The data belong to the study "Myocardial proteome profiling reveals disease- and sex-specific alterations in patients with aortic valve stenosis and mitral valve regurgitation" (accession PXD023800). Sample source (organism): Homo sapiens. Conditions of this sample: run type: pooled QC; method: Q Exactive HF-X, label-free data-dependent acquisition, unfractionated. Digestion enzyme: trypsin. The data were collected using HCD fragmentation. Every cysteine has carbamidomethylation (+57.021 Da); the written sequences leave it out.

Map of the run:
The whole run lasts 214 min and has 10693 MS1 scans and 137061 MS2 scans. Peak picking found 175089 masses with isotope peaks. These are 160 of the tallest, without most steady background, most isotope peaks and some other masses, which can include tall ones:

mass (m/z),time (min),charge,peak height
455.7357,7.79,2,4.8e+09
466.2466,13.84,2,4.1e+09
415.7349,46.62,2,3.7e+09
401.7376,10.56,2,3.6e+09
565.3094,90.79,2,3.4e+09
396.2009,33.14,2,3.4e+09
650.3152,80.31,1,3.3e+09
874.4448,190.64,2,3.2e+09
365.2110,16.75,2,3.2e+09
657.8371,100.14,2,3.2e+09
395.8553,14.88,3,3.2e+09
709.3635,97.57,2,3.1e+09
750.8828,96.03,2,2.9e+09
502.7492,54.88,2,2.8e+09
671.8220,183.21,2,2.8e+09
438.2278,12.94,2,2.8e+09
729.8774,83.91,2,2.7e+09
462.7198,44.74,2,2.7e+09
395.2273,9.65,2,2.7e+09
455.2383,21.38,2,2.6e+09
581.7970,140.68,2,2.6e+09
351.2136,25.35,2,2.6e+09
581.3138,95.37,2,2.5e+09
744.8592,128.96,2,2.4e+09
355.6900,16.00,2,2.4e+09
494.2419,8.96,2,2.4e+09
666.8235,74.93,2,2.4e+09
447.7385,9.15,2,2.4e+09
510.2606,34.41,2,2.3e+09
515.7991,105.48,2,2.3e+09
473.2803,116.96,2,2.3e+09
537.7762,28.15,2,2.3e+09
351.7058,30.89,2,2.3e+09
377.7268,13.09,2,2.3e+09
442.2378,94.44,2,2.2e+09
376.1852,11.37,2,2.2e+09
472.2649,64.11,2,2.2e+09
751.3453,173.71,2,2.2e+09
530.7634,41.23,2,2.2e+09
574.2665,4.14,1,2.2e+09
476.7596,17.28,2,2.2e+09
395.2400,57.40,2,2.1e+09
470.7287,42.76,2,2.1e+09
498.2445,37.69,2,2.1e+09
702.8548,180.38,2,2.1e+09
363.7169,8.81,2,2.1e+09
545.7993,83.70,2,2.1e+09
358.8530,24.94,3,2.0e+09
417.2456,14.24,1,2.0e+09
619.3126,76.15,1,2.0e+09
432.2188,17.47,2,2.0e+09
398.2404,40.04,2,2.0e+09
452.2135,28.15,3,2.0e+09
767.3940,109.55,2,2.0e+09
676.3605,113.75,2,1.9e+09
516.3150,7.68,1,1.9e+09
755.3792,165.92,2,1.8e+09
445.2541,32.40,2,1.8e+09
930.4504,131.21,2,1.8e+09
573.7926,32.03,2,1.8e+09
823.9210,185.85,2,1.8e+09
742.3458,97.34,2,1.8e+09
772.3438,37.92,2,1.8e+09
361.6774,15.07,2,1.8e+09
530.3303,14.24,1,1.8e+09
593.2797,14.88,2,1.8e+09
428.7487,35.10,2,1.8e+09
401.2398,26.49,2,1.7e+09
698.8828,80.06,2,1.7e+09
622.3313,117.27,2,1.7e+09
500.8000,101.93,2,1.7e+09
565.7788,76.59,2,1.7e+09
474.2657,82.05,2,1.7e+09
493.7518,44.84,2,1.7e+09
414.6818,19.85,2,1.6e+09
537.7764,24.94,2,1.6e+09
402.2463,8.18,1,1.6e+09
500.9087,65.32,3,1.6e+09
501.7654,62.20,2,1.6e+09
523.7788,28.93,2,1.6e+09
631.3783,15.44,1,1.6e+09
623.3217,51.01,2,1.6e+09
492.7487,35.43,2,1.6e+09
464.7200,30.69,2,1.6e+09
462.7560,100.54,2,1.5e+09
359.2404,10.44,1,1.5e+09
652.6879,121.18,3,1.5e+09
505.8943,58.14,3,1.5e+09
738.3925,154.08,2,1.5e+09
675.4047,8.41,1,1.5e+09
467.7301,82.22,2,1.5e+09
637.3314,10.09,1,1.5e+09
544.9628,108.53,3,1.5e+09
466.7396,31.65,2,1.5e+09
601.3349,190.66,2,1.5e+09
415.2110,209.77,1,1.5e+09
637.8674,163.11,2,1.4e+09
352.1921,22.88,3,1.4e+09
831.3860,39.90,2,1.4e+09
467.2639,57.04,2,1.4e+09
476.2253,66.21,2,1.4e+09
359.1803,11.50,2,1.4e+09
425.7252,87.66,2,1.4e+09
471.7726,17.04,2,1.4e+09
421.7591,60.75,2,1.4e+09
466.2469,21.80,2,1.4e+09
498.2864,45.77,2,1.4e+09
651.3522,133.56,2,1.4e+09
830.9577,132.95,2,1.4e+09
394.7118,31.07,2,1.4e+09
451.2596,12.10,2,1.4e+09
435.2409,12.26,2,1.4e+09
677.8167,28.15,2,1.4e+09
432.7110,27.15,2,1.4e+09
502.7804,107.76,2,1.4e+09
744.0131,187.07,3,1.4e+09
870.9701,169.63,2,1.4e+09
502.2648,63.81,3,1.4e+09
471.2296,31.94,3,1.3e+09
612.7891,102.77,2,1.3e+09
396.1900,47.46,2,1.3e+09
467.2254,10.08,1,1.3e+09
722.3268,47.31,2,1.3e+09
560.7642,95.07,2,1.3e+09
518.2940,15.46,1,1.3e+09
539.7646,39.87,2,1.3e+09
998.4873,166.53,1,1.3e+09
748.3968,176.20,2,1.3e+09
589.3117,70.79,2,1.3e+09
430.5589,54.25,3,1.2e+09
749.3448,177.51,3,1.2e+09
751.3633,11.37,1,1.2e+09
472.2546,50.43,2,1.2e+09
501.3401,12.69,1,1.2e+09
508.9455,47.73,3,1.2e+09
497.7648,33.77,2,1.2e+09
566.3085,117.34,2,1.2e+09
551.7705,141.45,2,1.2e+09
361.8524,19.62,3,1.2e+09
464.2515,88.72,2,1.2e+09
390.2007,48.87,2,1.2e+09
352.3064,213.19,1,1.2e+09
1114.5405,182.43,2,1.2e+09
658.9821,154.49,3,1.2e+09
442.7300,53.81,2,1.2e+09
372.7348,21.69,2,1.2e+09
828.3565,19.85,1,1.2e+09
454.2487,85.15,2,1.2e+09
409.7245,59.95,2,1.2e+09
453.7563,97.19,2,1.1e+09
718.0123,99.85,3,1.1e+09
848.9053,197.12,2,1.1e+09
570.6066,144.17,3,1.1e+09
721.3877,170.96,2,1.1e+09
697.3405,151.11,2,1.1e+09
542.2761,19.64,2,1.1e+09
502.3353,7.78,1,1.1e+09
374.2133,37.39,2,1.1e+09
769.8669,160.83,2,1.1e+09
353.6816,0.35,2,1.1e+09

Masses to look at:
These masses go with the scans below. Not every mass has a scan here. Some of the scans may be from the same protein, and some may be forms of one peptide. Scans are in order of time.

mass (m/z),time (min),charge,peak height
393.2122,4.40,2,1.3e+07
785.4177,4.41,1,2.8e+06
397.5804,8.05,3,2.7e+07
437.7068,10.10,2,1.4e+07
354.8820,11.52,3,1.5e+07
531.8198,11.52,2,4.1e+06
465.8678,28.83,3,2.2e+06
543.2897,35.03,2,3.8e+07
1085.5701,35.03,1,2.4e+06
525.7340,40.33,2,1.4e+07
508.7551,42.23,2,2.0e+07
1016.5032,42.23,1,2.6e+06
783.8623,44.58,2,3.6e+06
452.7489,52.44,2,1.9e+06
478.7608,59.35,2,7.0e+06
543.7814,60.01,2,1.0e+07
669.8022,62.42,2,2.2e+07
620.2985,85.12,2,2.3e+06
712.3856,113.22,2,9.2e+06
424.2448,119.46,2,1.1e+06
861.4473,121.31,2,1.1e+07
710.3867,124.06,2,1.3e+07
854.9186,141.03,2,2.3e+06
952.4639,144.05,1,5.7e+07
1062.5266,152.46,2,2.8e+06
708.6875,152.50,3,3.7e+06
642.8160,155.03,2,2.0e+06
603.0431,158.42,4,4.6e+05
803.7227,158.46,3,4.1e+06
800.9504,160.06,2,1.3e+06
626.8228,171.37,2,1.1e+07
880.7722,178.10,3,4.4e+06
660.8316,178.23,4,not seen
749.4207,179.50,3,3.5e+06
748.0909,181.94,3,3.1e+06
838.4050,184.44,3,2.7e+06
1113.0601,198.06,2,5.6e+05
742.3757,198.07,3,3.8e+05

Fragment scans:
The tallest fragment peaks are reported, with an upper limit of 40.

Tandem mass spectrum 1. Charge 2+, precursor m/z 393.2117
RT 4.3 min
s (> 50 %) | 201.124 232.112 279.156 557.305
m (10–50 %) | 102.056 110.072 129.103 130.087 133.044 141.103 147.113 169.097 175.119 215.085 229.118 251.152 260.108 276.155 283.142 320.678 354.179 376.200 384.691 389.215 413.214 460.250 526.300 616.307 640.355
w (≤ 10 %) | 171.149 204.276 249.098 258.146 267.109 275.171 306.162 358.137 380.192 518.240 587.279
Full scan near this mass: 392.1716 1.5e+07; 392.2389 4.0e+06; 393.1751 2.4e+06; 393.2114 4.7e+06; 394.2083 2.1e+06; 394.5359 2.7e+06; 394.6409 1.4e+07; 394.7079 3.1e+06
Sequence: VEPANAGK - confident, 99%
Protein: Titin (TTN, Q8WZ42)
Fragment ions: 102.056 (immonium E) | 129.103 (y1-18) | 130.087 (y1-17) | 141.103 (internal-PA-28) | 147.113 (y1) | 169.097 (internal-PA) | 201.124 (a2) | 229.118 (b2) | 258.146 (y3-17) | 275.171 (y3) | 279.156 (y6^2) | 283.142 (internal-PAN) | 354.179 (internal-PANA) | 389.215 (y4) | 460.250 (y5) | 557.305 (y6)

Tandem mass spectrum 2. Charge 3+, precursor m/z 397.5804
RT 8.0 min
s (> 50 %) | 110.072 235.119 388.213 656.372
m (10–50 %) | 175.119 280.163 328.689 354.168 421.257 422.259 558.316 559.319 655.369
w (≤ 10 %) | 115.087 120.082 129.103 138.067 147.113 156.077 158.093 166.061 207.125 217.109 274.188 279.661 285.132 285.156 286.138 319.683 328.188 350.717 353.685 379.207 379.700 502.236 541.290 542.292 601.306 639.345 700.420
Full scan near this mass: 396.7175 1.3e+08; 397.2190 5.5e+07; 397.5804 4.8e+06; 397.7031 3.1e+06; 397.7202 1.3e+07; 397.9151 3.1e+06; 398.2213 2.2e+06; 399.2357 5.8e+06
Sequence: KKPHPIETLK - possible, 45% / another sequence or form - possible, 55%
Protein: Titin (TTN, Q8WZ42), if the peptide is right
Fragment ions: 110.072 (immonium H) | 129.103 (b2^2) | 147.113 (y1) | 350.717 (y6^2) | 700.420 (y6)

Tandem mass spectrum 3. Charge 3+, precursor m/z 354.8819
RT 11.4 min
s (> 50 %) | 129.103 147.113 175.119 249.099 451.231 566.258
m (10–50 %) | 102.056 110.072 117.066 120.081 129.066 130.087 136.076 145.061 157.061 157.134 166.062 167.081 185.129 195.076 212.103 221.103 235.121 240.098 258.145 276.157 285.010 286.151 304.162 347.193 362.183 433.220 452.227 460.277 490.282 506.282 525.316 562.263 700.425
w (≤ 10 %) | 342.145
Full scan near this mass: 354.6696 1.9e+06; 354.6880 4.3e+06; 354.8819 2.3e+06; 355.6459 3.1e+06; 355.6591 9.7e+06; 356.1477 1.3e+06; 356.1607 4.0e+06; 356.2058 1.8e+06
Sequence: KPHPIETLK - probable, 90%
Protein: Titin (TTN, Q8WZ42)
Fragment ions: 102.056 (immonium E) | 110.072 (immonium H) | 129.103 (y1-18) | 130.087 (y1-17) | 147.113 (y1) | 490.282 (y4) | 700.425 (y6)

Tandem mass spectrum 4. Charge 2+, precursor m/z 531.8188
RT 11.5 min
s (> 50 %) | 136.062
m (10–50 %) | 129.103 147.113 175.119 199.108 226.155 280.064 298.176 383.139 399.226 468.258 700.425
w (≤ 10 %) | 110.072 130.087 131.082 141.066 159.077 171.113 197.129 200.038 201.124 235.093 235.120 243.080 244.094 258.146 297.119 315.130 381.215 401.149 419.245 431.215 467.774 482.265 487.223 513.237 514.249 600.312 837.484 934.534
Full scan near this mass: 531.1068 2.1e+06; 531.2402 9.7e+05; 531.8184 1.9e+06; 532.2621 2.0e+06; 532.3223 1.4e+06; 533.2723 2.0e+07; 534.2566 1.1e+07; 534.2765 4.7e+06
Sequence: KPHPIETLK - confident, 99%
Protein: Titin (TTN, Q8WZ42)
Fragment ions: 110.072 (immonium H) | 129.103 (y1-18) | 130.087 (y1-17) | 147.113 (y1) | 226.155 (b2) | 419.245 (y7^2) | 467.774 (y8^2) | 700.425 (y6) | 837.484 (y7) | 934.534 (y8)

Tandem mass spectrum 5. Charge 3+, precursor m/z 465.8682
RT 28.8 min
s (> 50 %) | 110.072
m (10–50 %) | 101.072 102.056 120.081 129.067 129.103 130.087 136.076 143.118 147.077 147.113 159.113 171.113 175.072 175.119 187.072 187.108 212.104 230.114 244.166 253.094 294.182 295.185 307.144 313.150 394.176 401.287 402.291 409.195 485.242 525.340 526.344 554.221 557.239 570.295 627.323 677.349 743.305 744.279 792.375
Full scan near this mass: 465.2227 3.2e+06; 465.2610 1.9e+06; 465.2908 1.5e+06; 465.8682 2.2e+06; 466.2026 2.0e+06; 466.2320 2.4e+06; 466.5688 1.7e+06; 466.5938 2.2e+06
Sequence: VDHSDVGEYSCK - confident, 99%
Protein: Titin (TTN, Q8WZ42)
Fragment ions: 102.056 (immonium E) | 110.072 (immonium H) | 129.103 (y1-18) | 130.087 (y1-17) | 136.076 (immonium Y) | 147.113 (y1) | 187.108 (a2) | 307.144 (y2) | 394.176 (y3) | 554.221 (b5) | 557.239 (y4) | 743.305 (y6)

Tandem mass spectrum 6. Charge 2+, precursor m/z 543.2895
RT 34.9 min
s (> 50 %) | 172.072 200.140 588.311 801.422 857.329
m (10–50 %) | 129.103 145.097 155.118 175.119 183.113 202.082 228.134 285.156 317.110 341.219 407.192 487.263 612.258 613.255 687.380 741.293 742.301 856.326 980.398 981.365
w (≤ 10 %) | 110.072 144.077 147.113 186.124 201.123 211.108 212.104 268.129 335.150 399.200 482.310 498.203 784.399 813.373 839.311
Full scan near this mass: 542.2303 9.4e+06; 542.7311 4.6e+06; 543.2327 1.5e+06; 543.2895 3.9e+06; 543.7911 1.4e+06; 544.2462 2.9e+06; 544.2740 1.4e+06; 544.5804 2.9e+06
Sequence: NGINVTPSQR - confident, 99%
Protein: Titin (TTN, Q8WZ42)
Fragment ions: 144.077 (a2) | 172.072 (b2) | 175.119 (y1) | 183.113 (internal-VT-18) | 200.140 (internal-IN-28) | 201.123 (internal-VT) | 228.134 (internal-IN) | 268.129 (b3-17) | 285.156 (b3) | 399.200 (b4) | 487.263 (y4) | 588.311 (y5) | 687.380 (y6) | 784.399 (y7-17) | 801.422 (y7)

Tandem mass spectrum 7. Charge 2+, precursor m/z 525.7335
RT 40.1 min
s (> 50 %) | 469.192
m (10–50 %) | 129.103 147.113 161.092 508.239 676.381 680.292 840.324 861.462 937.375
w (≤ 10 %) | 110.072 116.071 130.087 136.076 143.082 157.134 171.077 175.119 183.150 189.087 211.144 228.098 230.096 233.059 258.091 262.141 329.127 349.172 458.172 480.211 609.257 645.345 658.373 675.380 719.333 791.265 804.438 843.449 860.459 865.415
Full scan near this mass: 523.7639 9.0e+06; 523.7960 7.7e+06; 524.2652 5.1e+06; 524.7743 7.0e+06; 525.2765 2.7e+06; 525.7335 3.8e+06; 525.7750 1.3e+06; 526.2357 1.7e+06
Sequence: IPCAEMSDK - confident, 99%
Protein: Titin (TTN, Q8WZ42)
Fragment ions: 129.103 (y1-18) | 130.087 (y1-17) | 147.113 (y1) | 183.150 (a2) | 211.144 (b2) | 230.096 (internal-PC-28) | 258.091 (internal-PC) | 262.141 (y2) | 329.127 (internal-PCA) | 349.172 (y3) | 458.172 (internal-PCAE) | 469.192 (y8^2) | 480.211 (y4) | 609.257 (y5) | 680.292 (y6) | 840.324 (y7) | 937.375 (y8)

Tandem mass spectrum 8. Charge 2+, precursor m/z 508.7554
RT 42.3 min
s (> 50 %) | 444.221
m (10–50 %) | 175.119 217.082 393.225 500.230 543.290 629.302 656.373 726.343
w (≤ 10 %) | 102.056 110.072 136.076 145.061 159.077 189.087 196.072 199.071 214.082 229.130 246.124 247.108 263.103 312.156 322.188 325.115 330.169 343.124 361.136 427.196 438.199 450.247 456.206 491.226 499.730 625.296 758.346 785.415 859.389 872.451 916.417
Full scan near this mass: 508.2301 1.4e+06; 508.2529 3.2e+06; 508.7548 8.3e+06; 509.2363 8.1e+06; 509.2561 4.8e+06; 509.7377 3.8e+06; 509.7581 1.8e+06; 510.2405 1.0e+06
Sequence: GSSELVPGDR - confident, 99%
Protein: Titin (TTN, Q8WZ42)
Fragment ions: 102.056 (immonium E) | 145.061 (b2) | 175.119 (y1) | 189.087 (internal-SE-28) | 199.071 (internal-SE-18) | 214.082 (b3-18) | 217.082 (internal-SE) | 312.156 (internal-SEL-18) | 330.169 (internal-SEL) | 343.124 (b4-18) | 361.136 (b4) | 427.196 (y4-17) | 444.221 (y4) | 456.206 (b5-18) | 543.290 (y5) | 656.373 (y6) | 785.415 (y7) | 872.451 (y8)

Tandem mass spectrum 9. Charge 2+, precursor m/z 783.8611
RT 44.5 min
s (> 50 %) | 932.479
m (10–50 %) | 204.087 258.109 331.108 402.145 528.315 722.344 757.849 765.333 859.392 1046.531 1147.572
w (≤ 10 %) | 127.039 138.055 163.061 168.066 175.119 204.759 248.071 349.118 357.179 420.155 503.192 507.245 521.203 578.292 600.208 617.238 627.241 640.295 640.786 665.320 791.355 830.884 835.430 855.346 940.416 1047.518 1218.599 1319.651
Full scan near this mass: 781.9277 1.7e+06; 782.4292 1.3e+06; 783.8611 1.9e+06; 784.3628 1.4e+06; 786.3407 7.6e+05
Sequence: SCTATNPIGSASSSAR - confident, 99%
Protein: Titin (TTN, Q8WZ42)
Fragment ions: 175.119 (y1) | 248.071 (b2) | 331.108 (b3-18) | 349.118 (b3) | 402.145 (b4-18) | 420.155 (b4) | 503.192 (b5-18) | 521.203 (b5) | 578.292 (y6) | 617.238 (b6-18) | 665.320 (y7) | 722.344 (y8) | 835.430 (y9) | 932.479 (y10) | 1046.531 (y11) | 1147.572 (y12) | 1218.599 (y13) | 1319.651 (y14)

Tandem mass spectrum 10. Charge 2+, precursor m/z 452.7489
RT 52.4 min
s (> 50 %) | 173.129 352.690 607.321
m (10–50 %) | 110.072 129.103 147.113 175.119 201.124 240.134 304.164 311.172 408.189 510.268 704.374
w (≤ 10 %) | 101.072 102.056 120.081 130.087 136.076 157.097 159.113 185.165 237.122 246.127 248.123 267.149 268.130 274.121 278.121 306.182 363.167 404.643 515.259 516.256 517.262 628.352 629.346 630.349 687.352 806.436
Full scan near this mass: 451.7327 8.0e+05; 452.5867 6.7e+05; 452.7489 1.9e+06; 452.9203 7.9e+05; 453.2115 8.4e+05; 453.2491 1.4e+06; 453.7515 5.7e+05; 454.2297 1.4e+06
Sequence: TVPPSFTR - probable, 95%
Protein: Titin (TTN, Q8WZ42)
Fragment ions: 120.081 (immonium F) | 173.129 (a2) | 175.119 (y1) | 201.124 (b2) | 304.164 (y5^2) | 352.690 (y6^2) | 510.268 (y4) | 607.321 (y5) | 687.352 (y6-17) | 704.374 (y6)

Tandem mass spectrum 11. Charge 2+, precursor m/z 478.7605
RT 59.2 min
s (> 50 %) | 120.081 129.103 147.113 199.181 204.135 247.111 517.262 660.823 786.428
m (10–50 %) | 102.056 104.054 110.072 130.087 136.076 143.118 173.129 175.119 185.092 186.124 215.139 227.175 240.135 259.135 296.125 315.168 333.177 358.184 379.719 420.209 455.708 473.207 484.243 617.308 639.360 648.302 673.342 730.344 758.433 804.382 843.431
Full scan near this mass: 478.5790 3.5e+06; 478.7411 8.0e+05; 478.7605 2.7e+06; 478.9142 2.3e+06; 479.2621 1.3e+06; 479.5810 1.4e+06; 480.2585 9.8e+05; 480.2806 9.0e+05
Sequence: IIEKPEPM - probable, 95%
Protein: Titin (TTN, Q8WZ42)
Fragment ions: 102.056 (immonium E) | 104.054 (immonium M) | 199.181 (a2) | 227.175 (b2) | 247.111 (y2) | 473.207 (y4) | 484.243 (internal-EKPE) | 730.344 (y6) | 843.431 (y7)

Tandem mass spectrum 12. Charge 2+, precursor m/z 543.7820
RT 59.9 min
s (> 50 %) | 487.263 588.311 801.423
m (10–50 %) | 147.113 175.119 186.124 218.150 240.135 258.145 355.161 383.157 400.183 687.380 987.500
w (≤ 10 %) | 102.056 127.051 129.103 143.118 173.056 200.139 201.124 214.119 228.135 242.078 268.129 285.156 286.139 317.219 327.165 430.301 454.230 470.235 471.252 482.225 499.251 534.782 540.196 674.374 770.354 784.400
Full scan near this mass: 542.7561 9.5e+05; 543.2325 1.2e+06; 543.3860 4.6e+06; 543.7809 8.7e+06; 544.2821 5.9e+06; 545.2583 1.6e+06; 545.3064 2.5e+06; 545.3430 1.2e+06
Relative to scan 6, this peptide measures about 0.99 Da heavier. Shared peaks include scan 6's y1, y4, y5, y6 and y7. Moved by the same mass: that scan's b2 to 173.056, b3 to 286.139, b4 to 400.183.
Sequence: N(deam)GINVTPSQR - probable, 95%
Protein: Titin (TTN, Q8WZ42)
Fragment ions: 173.056 (b2) | 175.119 (y1) | 186.124 (internal-NV-28) | 200.139 (internal-IN-28) | 201.124 (internal-VT) | 214.119 (internal-NV) | 228.135 (internal-IN) | 258.145 (a3) | 268.129 (b3-18) | 285.156 (internal-GIN) | 286.139 (b3) | 383.157 (b4-17) | 400.183 (b4) | 470.235 (y4-17) | 482.225 (b5-17) | 487.263 (y4) | 499.251 (b5) | 588.311 (y5) | 687.380 (y6) | 784.400 (y7-17) | 801.423 (y7)

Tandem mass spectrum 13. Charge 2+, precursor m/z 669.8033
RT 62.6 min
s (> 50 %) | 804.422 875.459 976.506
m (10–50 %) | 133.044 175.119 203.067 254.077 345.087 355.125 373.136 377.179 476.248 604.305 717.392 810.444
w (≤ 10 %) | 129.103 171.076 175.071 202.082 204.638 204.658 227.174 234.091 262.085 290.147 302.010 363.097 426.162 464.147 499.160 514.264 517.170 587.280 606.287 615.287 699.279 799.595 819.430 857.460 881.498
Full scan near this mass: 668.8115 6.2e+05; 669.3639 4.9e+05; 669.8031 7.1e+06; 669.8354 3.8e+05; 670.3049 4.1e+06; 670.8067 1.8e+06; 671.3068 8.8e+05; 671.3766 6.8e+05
Sequence: DSCTASLQVSDR - confident, 99%
Protein: Titin (TTN, Q8WZ42)
Fragment ions: 133.044 (immonium C(cam)) | 175.071 (a2) | 175.119 (y1) | 203.067 (b2) | 234.091 (internal-CT-28) | 262.085 (internal-CT) | 290.147 (y2) | 345.087 (b3-18) | 363.097 (b3) | 377.179 (y3) | 464.147 (b4) | 476.248 (y4) | 517.170 (b5-18) | 587.280 (y5-17) | 604.305 (y5) | 717.392 (y6) | 804.422 (y7) | 875.459 (y8) | 976.506 (y9)

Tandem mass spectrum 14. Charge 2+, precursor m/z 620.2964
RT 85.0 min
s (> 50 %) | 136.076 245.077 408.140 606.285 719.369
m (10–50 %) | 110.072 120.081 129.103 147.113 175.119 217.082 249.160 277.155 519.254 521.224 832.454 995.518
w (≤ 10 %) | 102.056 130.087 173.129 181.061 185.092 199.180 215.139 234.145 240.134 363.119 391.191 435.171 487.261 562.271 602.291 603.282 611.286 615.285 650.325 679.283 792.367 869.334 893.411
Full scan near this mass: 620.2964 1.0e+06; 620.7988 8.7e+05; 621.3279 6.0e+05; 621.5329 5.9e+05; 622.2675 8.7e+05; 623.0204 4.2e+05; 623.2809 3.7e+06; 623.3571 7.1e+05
Sequence: DEYLISQSER - confident, 99%
Protein: Titin (TTN, Q8WZ42)
Fragment ions: 102.056 (immonium E) | 136.076 (immonium Y) | 175.119 (y1) | 217.082 (a2) | 245.077 (b2) | 249.160 (internal-YL-28) | 277.155 (internal-YL) | 391.191 (y3) | 408.140 (b3) | 519.254 (y4) | 521.224 (b4) | 606.285 (y5) | 611.286 (precursor-18^2) | 719.369 (y6) | 832.454 (y7) | 995.518 (y8)

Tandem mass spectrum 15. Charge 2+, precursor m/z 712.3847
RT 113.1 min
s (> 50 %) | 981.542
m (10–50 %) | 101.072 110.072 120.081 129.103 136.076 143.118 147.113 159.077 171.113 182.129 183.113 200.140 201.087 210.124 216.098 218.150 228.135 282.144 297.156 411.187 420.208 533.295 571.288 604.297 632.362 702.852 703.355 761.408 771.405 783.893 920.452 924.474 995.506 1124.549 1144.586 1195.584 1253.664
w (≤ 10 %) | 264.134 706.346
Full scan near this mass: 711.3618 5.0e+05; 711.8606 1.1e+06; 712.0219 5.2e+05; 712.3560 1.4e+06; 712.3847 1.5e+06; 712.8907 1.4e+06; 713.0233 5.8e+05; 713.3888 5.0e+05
Sequence: VAGSQPITVAW(kyn)YK - probable, 85% / another sequence or form - unlikely, 15%
Protein: Titin (TTN, Q8WZ42)
Fragment ions: 101.072 (immonium Q) | 129.103 (y1-18) | 136.076 (immonium Y) | 143.118 (a2) | 147.113 (y1) | 171.113 (b2) | 200.140 (a3) | 210.124 (b3-18) | 216.098 (internal-SQ) | 228.135 (b3) | 297.156 (b4-18) | 571.288 (y4) | 771.405 (y6) | 981.542 (y8) | 1253.664 (y11)

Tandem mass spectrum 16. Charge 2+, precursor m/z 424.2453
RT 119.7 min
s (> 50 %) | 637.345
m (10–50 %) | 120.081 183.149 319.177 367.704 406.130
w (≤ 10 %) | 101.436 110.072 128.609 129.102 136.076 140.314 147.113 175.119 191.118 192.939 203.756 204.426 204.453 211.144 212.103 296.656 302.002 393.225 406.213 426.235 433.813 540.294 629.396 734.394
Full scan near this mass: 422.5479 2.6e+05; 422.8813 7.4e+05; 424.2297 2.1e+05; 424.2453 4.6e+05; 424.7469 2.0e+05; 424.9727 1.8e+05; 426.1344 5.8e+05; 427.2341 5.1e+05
Sequence: LPPFFAR - confident, 98%
Protein: Titin (TTN, Q8WZ42)
Fragment ions: 120.081 (immonium F) | 175.119 (y1) | 183.149 (a2) | 211.144 (b2) | 319.177 (y5^2) | 367.704 (y6^2) | 393.225 (y3) | 540.294 (y4) | 637.345 (y5) | 734.394 (y6)

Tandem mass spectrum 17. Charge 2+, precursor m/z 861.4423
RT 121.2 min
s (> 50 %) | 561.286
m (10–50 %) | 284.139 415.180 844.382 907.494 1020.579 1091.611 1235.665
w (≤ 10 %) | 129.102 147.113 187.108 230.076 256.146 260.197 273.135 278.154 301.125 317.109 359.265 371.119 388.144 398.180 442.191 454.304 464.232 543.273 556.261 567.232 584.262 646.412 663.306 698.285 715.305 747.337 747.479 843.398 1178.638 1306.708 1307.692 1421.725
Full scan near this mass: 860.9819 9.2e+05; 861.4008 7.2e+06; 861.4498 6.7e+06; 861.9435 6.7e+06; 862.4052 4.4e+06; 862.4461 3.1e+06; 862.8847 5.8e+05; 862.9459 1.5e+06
Sequence: VSNDAGSALCTSSIVIK - confident, 99%
Protein: Titin (TTN, Q8WZ42)
Fragment ions: 129.102 (y1-18) | 147.113 (y1) | 187.108 (b2) | 260.197 (y2) | 317.109 (internal-SND) | 359.265 (y3) | 388.144 (internal-SNDA) | 646.412 (y6) | 907.494 (y8) | 1020.579 (y9) | 1091.611 (y10) | 1178.638 (y11) | 1235.665 (y12) | 1306.708 (y13) | 1421.725 (y14)

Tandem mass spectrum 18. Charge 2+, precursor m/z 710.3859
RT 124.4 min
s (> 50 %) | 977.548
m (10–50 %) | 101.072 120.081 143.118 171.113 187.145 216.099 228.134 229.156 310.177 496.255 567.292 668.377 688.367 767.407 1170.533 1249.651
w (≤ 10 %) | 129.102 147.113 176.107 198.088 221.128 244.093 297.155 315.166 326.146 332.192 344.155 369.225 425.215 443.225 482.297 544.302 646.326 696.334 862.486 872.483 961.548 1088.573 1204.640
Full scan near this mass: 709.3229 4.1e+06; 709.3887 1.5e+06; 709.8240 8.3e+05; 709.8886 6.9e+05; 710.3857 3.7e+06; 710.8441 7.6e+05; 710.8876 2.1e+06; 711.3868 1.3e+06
Compared with scan 15, the neutral mass is about 4.00 Da lighter. The peaks in common include scan 15's b2, b3 and y1. Moved by the same mass: scan 15's y4 to 567.292, y6 to 767.407, y8 to 977.548, y11 to 1249.651.
Sequence: VAGSQPITVAWYK - confident, 99%
Protein: Titin (TTN, Q8WZ42)
Fragment ions: 101.072 (immonium Q) | 129.102 (y1-18) | 143.118 (a2) | 147.113 (y1) | 171.113 (b2) | 198.088 (internal-SQ-18) | 216.099 (internal-SQ) | 228.134 (b3) | 297.155 (b4-18) | 310.177 (y2) | 315.166 (b4) | 344.155 (internal-AGSQ) | 425.215 (b5-18) | 443.225 (b5) | 482.297 (internal-PITVA) | 496.255 (y3) | 544.302 (y9-18^2) | 567.292 (y4) | 668.377 (internal-PITVAW) | 767.407 (y6) | 862.486 (y7-18) | 977.548 (y8) | 1088.573 (y9-17) | 1249.651 (y11)

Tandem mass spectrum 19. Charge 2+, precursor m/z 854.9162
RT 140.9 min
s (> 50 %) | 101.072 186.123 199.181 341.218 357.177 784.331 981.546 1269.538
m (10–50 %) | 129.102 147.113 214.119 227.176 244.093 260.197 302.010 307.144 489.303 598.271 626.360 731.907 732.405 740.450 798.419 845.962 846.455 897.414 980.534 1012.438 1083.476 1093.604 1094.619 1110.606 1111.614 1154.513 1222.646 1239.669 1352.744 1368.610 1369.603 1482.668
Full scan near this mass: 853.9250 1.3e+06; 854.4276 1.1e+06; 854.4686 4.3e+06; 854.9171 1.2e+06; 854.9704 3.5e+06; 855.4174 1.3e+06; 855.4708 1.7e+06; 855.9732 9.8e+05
Sequence: ILNVDAADIGEYQCK - confident, 99%
Protein: Titin (TTN, Q8WZ42)
Fragment ions: 101.072 (immonium Q) | 129.102 (y1-18) | 147.113 (y1) | 186.123 (internal-NV-28) | 199.181 (a2) | 214.119 (internal-NV) | 227.176 (b2) | 307.144 (y2) | 341.218 (b3) | 357.177 (internal-VDAA) | 598.271 (y4) | 626.360 (b6) | 784.331 (y6) | 897.414 (y7) | 1012.438 (y8) | 1083.476 (y9) | 1154.513 (y10) | 1269.538 (y11) | 1368.610 (y12) | 1369.603 (y12 13C) | 1482.668 (y13)

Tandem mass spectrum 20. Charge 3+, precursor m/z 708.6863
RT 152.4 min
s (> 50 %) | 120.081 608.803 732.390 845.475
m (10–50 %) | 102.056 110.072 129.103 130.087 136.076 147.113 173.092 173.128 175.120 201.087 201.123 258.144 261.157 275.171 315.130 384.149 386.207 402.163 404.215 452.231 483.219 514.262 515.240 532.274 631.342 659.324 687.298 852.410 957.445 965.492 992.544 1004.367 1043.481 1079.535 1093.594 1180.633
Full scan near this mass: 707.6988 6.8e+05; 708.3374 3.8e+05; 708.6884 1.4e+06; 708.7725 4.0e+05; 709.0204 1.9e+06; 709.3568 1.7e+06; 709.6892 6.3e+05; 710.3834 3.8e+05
Sequence: AENSVGEVSASTFLTVQEQK - confident, 99%
Protein: Titin (TTN, Q8WZ42)
Fragment ions: 102.056 (immonium E) | 120.081 (immonium F) | 129.103 (y1-18) | 130.087 (y1-17) | 147.113 (y1) | 173.092 (a2) | 173.128 (internal-TV-28) | 201.087 (b2) | 201.123 (internal-TV) | 258.144 (y2-17) | 275.171 (y2) | 315.130 (b3) | 384.149 (b4-18) | 386.207 (y3-18) | 402.163 (b4) | 404.215 (y3) | 483.219 (b5-18) | 514.262 (y4-18) | 532.274 (y4) | 631.342 (y5) | 687.298 (b7) | 732.390 (y6) | 845.475 (y7) | 992.544 (y8) | 1093.594 (y9) | 1180.633 (y10)

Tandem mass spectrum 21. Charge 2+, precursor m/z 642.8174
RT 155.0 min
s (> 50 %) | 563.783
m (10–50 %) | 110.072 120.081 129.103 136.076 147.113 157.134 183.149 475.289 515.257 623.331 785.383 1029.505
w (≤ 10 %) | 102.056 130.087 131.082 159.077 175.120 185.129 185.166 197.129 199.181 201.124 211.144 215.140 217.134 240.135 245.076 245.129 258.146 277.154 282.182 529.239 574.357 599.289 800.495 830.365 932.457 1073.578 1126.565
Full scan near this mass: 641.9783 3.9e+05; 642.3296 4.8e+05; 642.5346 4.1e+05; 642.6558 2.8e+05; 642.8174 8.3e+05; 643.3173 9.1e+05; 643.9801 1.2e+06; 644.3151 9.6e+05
Sequence: GTPPFSVSW(diox)FK - probable, 85% / another sequence or form - unlikely, 15%
Protein: Titin (TTN, Q8WZ42)
Fragment ions: 120.081 (immonium F) | 129.103 (y1-18) | 130.087 (y1-17) | 131.082 (a2) | 147.113 (y1) | 159.077 (b2) | 217.134 (internal-PF-28) | 245.129 (internal-PF) | 277.154 (y2-17) | 515.257 (y8^2) | 563.783 (y9^2) | 599.289 (y4) | 785.383 (y6) | 932.457 (y7) | 1029.505 (y8) | 1126.565 (y9)

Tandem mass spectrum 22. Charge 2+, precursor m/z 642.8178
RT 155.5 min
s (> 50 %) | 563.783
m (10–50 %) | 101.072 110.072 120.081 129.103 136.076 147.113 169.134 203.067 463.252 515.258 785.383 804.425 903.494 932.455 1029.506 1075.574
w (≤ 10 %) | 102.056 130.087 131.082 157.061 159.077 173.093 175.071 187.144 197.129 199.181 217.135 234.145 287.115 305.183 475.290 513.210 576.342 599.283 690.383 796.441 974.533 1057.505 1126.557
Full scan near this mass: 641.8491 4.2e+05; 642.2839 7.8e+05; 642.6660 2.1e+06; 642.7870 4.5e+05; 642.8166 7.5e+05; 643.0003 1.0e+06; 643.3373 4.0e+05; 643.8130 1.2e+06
Same precursor as scan 21. Recurring here: scan 21's y1, y4, y6, y7, y8, y8^2, y9 and y9^2.
Sequence: GTPPFSVSW(diox)FK - probable, 85% / another sequence or form - unlikely, 15%
Protein: Titin (TTN, Q8WZ42)
Fragment ions: 120.081 (immonium F) | 129.103 (y1-18) | 130.087 (y1-17) | 131.082 (a2) | 147.113 (y1) | 159.077 (b2) | 515.258 (y8^2) | 563.783 (y9^2) | 599.283 (y4) | 785.383 (y6) | 932.455 (y7) | 1029.506 (y8) | 1126.557 (y9)

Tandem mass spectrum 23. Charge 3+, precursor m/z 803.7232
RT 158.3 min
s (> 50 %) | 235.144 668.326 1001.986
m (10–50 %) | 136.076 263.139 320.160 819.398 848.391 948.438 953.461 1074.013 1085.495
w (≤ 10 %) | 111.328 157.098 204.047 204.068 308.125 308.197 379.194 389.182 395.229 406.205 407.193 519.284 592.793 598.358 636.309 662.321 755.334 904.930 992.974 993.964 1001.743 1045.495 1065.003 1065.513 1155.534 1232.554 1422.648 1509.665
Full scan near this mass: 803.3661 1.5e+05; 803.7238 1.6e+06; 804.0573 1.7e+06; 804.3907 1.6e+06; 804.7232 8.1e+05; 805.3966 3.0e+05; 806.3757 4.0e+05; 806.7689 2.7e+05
Sequence: VYGSPPISVSW(kyn)FHEGNEISSGR - probable, 90%
Protein: Titin (TTN, Q8WZ42)
Fragment ions: 136.076 (immonium Y) | 235.144 (a2) | 263.139 (b2) | 308.125 (internal-YGS) | 308.197 (internal-PPI) | 320.160 (b3) | 379.194 (a4) | 389.182 (b4-18) | 395.229 (internal-SPPI) | 406.205 (y4) | 407.193 (b4) | 519.284 (y5) | 755.334 (y13^2) | 819.398 (y8) | 848.391 (y15^2) | 904.930 (y16^2) | 948.438 (y9) | 953.461 (y17^2) | 992.974 (y18-18^2) | 993.964 (b18-17^2) | 1001.986 (y18^2) | 1045.495 (y19^2) | 1065.003 (y20-18^2) | 1065.513 (y20-18^2 13C) | 1074.013 (y20^2) | 1085.495 (y10) | 1155.534 (y21^2) | 1232.554 (y11) | 1422.648 (y12) | 1509.665 (y13)

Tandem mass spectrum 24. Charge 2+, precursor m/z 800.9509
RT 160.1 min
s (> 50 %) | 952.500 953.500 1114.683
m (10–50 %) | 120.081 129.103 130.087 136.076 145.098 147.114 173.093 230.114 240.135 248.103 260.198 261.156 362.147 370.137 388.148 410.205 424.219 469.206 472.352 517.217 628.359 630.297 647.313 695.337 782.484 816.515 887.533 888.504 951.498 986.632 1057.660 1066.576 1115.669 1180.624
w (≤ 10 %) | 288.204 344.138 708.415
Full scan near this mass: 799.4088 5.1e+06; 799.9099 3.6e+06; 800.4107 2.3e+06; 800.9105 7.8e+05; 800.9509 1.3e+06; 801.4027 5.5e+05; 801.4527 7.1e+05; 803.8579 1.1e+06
Sequence: ADNSVGAVASSAVLVIK - confident, 99%
Protein: Titin (TTN, Q8WZ42)
Fragment ions: 129.103 (y1-18) | 130.087 (y1-17) | 147.114 (y1) | 260.198 (y2) | 370.137 (b4-18) | 388.148 (b4) | 469.206 (b5-18) | 472.352 (y4) | 816.515 (y8) | 986.632 (y10) | 1057.660 (y11) | 1114.683 (y12)

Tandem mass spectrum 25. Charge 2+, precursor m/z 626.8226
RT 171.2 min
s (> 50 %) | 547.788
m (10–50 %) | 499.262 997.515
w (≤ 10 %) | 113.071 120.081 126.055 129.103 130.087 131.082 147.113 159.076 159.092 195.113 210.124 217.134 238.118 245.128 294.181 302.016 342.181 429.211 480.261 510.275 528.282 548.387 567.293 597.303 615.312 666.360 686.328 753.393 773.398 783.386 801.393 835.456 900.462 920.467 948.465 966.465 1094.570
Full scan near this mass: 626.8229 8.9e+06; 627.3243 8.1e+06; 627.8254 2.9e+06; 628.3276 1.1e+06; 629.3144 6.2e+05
Against scan 21, this peptide measures about 31.99 Da lighter. Recurring here: that scan's b2 and y1. Moved by the same mass, divided by the ion's charge: that scan's y4 to 567.293, y6 to 753.393, y7 to 900.462, y8 to 997.515, y8^2 to 499.262.
Sequence: GTPPFSVSWFK - confident, 99%
Protein: Titin (TTN, Q8WZ42)
Fragment ions: 120.081 (immonium F) | 129.103 (y1-18) | 130.087 (y1-17) | 131.082 (a2) | 147.113 (y1) | 159.076 (b2) | 159.092 (immonium W) | 195.113 (internal-PP) | 217.134 (internal-PF-28) | 238.118 (b3-18) | 245.128 (internal-PF) | 294.181 (y2) | 342.181 (internal-PPF) | 429.211 (internal-PPFS) | 480.261 (y3) | 499.262 (y8^2) | 528.282 (internal-PPFSV) | 547.788 (y9^2) | 567.293 (y4) | 615.312 (internal-PPFSVS) | 666.360 (y5) | 753.393 (y6) | 900.462 (y7) | 997.515 (y8) | 1094.570 (y9)

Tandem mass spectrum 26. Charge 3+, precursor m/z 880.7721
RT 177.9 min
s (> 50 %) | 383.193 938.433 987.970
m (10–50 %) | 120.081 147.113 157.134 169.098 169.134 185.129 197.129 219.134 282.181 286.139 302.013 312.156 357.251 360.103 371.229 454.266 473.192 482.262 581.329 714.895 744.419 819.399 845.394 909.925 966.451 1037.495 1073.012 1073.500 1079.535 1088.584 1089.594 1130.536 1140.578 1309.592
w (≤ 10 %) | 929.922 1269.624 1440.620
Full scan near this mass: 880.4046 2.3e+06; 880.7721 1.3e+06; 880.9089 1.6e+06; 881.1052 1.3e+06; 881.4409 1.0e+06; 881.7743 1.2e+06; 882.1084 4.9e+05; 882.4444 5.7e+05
Sequence: LAPVDAVVGESADFECHVTGTQPIK - confident, 99%
Protein: Titin (TTN, Q8WZ42)
Fragment ions: 120.081 (immonium F) | 147.113 (y1) | 157.134 (a2) | 169.098 (internal-AP) | 169.134 (internal-PV-28) | 185.129 (b2) | 197.129 (internal-PV) | 282.181 (b3) | 286.139 (internal-VDA) | 312.156 (internal-PVD) | 357.251 (y3) | 383.193 (internal-APVD) | 482.262 (y9-17^2) | 581.329 (internal-PVDAVV) | 744.419 (y7) | 819.399 (y23^3) | 845.394 (y15^2) | 909.925 (y16^2) | 929.922 (y17-17^2) | 938.433 (y17^2) | 987.970 (y18^2) | 1037.495 (y19^2) | 1073.012 (y20^2) | 1130.536 (y21^2) | 1140.578 (y10) | 1269.624 (y11)

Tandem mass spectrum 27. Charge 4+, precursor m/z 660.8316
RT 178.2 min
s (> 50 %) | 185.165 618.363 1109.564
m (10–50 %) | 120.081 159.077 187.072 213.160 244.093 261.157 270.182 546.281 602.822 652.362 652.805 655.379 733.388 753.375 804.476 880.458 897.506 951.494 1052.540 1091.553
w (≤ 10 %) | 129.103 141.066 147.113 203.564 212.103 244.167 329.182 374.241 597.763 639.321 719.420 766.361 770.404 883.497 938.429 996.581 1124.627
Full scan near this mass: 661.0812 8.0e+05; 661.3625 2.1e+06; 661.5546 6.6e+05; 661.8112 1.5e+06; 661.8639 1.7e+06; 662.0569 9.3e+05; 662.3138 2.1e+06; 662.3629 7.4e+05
Sequence: LAPVDAVVGESADFECHVTGTQPIK - possible, 60% / another sequence or form - possible, 40%
Protein: Titin (TTN, Q8WZ42), if the peptide is right
Fragment ions: 120.081 (immonium F) | 129.103 (y1-18) | 147.113 (y1) | 766.361 (y13^2) | 804.476 (b9-18) | 938.429 (y17^2) | 1091.553 (b12-18) | 1109.564 (b12)
Another precursor seems to contribute: VLGTAFDPFLGGK, charge 2, m/z 661.36; its peaks: 213.160 (b2) | 261.157 (y3) | 270.182 (b3) | 374.241 (y4) | 618.363 (y6) | 733.388 (y7) | 880.458 (y8) | 951.494 (y9) | 1052.540 (y10)

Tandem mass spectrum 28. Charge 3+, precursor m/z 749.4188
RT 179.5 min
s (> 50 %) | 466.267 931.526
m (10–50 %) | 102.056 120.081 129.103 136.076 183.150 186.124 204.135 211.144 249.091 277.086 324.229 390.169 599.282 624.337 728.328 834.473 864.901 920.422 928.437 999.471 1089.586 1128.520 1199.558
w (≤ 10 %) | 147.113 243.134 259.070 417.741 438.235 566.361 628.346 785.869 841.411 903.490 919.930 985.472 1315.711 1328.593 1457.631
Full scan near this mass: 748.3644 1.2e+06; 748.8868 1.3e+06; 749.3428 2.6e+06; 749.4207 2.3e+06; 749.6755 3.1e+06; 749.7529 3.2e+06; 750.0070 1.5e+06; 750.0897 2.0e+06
Sequence: GKPLILEGTFTGTPPISVTW(kyn)K - possible, 40% / another sequence or form - possible, 60%
Protein: Titin (TTN, Q8WZ42), if the peptide is right
Fragment ions: 102.056 (immonium E) | 120.081 (immonium F) | 129.103 (y1-18) | 147.113 (y1) | 183.150 (internal-PL-28) | 186.124 (b2) | 211.144 (internal-PL) | 243.134 (internal-LE) | 324.229 (internal-PLI) | 417.741 (y7^2) | 438.235 (y3) | 466.267 (y8^2) | 624.337 (y5) | 834.473 (y7) | 931.526 (y8) | 1089.586 (y10)

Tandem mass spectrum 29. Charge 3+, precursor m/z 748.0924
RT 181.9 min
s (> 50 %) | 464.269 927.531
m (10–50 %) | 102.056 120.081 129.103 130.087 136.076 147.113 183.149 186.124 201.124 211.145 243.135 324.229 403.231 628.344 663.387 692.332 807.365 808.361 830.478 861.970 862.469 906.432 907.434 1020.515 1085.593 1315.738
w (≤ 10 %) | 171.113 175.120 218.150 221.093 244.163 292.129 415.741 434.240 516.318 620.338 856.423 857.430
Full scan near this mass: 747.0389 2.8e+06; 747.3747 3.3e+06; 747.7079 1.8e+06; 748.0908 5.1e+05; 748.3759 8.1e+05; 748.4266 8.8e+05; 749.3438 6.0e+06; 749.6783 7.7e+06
Sequence: GKPLILEGTFTGTPPISVTWK - probable, 90%
Protein: Titin (TTN, Q8WZ42)
Fragment ions: 102.056 (immonium E) | 120.081 (immonium F) | 129.103 (y1-18) | 130.087 (y1-17) | 147.113 (y1) | 183.149 (internal-PL-28) | 186.124 (b2) | 201.124 (internal-IS) | 211.145 (internal-PL) | 243.135 (internal-LE) | 324.229 (internal-PLI) | 415.741 (y7^2) | 434.240 (y3) | 464.269 (y8^2) | 620.338 (y5) | 830.478 (y7) | 927.531 (y8) | 1085.593 (y10) | 1315.738 (b13)

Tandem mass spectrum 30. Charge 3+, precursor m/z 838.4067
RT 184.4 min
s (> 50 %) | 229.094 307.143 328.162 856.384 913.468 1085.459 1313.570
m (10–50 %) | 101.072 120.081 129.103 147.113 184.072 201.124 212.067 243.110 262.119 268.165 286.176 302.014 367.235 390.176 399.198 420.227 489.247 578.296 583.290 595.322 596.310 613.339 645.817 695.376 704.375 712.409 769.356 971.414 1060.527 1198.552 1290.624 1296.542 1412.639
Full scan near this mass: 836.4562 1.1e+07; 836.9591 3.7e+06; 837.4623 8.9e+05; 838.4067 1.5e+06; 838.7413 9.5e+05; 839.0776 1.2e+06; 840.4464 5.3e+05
Sequence: NNVATLVFNQVDINDSGEYICK - confident, 99%
Protein: Titin (TTN, Q8WZ42)
Fragment ions: 101.072 (immonium Q) | 120.081 (immonium F) | 129.103 (y1-18) | 147.113 (y1) | 212.067 (b2-17) | 229.094 (b2) | 243.110 (internal-NQ) | 262.119 (internal-FN) | 268.165 (internal-ATL-18) | 286.176 (internal-ATL) | 307.143 (y2) | 328.162 (b3) | 390.176 (internal-FNQ) | 399.198 (b4) | 420.227 (y3) | 489.247 (internal-VFNQ) | 583.290 (y4) | 595.322 (b6-18) | 596.310 (b6-17) | 613.339 (b6) | 695.376 (b7-17) | 712.409 (b7) | 769.356 (y6) | 856.384 (y7) | 971.414 (y8) | 1085.459 (y9) | 1198.552 (y10) | 1296.542 (y11-17) | 1313.570 (y11) | 1412.639 (y12)

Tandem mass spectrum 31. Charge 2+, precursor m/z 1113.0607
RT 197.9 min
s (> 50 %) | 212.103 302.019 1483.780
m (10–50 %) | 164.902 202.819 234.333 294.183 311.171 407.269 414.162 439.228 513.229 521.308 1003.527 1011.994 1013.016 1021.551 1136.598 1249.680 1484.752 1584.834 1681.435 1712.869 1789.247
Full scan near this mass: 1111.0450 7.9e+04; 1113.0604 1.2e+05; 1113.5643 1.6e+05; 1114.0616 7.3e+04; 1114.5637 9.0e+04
Sequence: DSPNVQTSFLDNTATLNIFK - confident, 99%
Protein: Titin (TTN, Q8WZ42)
Fragment ions: 212.103 (internal-PN) | 294.183 (y2) | 311.171 (internal-PNV) | 407.269 (y3) | 414.162 (b4) | 439.228 (internal-PNVQ) | 513.229 (b5) | 521.308 (y4) | 1003.527 (y18-17^2) | 1021.551 (y9) | 1136.598 (y10) | 1249.680 (y11) | 1483.780 (y13) | 1584.834 (y14) | 1712.869 (y15)

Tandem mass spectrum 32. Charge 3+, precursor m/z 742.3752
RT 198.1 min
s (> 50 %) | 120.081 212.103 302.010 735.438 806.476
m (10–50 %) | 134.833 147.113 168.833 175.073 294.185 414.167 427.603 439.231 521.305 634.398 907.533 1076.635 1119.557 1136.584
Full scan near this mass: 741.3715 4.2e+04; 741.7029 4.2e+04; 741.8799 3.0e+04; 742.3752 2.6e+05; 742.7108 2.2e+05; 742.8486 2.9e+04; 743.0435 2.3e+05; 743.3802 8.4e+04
The same neutral mass as scan 31, in a different charge state and at about the same time. The peaks in common include that scan's b4, y2, y4 and y10.
Sequence: DSPNVQTSFLDNTATLNIFK - probable, 90%
Protein: Titin (TTN, Q8WZ42)
Fragment ions: 120.081 (immonium F) | 147.113 (y1) | 175.073 (a2) | 212.103 (internal-PN) | 294.185 (y2) | 414.167 (b4) | 439.231 (internal-PNVQ) | 521.305 (y4) | 634.398 (y5) | 735.438 (y6) | 806.476 (y7) | 907.533 (y8) | 1119.557 (y10-17) | 1136.584 (y10)

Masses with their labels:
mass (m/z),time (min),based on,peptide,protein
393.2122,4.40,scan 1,VEPANAGK,TTN
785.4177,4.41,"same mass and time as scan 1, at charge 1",VEPANAGK,TTN
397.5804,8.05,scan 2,KKPHPIETLK (only a guess),"TTN, if the peptide is right"
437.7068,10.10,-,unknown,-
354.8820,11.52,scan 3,KPHPIETLK,TTN
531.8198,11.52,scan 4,KPHPIETLK,TTN
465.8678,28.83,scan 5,VDHSDVGEYSCK,TTN
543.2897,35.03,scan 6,NGINVTPSQR,TTN
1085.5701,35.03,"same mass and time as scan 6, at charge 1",NGINVTPSQR,TTN
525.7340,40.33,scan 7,IPCAEMSDK,TTN
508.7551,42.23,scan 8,GSSELVPGDR,TTN
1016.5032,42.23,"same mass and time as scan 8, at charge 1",GSSELVPGDR,TTN
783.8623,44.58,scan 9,SCTATNPIGSASSSAR,TTN
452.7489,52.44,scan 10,TVPPSFTR,TTN
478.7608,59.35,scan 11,IIEKPEPM,TTN
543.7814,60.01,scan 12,N(deam)GINVTPSQR,TTN
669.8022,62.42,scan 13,DSCTASLQVSDR,TTN
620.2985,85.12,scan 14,DEYLISQSER,TTN
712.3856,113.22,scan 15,VAGSQPITVAW(kyn)YK,TTN
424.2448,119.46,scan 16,LPPFFAR,TTN
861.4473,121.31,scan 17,VSNDAGSALCTSSIVIK,TTN
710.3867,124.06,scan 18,VAGSQPITVAWYK,TTN
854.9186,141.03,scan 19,ILNVDAADIGEYQCK,TTN
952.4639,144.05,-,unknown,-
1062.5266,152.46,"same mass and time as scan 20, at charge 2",AENSVGEVSASTFLTVQEQK,TTN
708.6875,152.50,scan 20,AENSVGEVSASTFLTVQEQK,TTN
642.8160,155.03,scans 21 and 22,GTPPFSVSW(diox)FK,TTN
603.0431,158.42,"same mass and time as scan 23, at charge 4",VYGSPPISVSW(kyn)FHEGNEISSGR,TTN
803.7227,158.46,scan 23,VYGSPPISVSW(kyn)FHEGNEISSGR,TTN
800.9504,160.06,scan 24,ADNSVGAVASSAVLVIK,TTN
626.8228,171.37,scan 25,GTPPFSVSWFK,TTN
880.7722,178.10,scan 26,LAPVDAVVGESADFECHVTGTQPIK,TTN
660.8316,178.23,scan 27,LAPVDAVVGESADFECHVTGTQPIK (uncertain),"TTN, if the peptide is right"
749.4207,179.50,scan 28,GKPLILEGTFTGTPPISVTW(kyn)K (only a guess),"TTN, if the peptide is right"
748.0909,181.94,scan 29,GKPLILEGTFTGTPPISVTWK,TTN
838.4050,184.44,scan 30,NNVATLVFNQVDINDSGEYICK,TTN
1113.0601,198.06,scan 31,DSPNVQTSFLDNTATLNIFK,TTN
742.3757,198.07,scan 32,DSPNVQTSFLDNTATLNIFK,TTN

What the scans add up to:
- Scans 1, 3, 4, 5, 6, 7, 8, 9, 10, 11, 12, 13, 14, 15, 16, 17, 18, 19, 20, 21, 22, 23, 24, 25, 26, 29, 30, 31 and 32: 23 peptides of Titin (TTN, Q8WZ42). These scans cover residues 7574-7581, 7631-7639, 7890-7899, 8009-8037, 8041-8047, 8331-8339, 8385-8399, 8482-8489, 8594-8613, 8632-8653, 8727-8747, 8809-8829, 8831-8840, 8940-8981, 9026-9045, 9055-9070, 9086-9110, 9200-9212 and 9251-9267 of its 34350 residues. Scans 2, 27 and 28 may belong here too.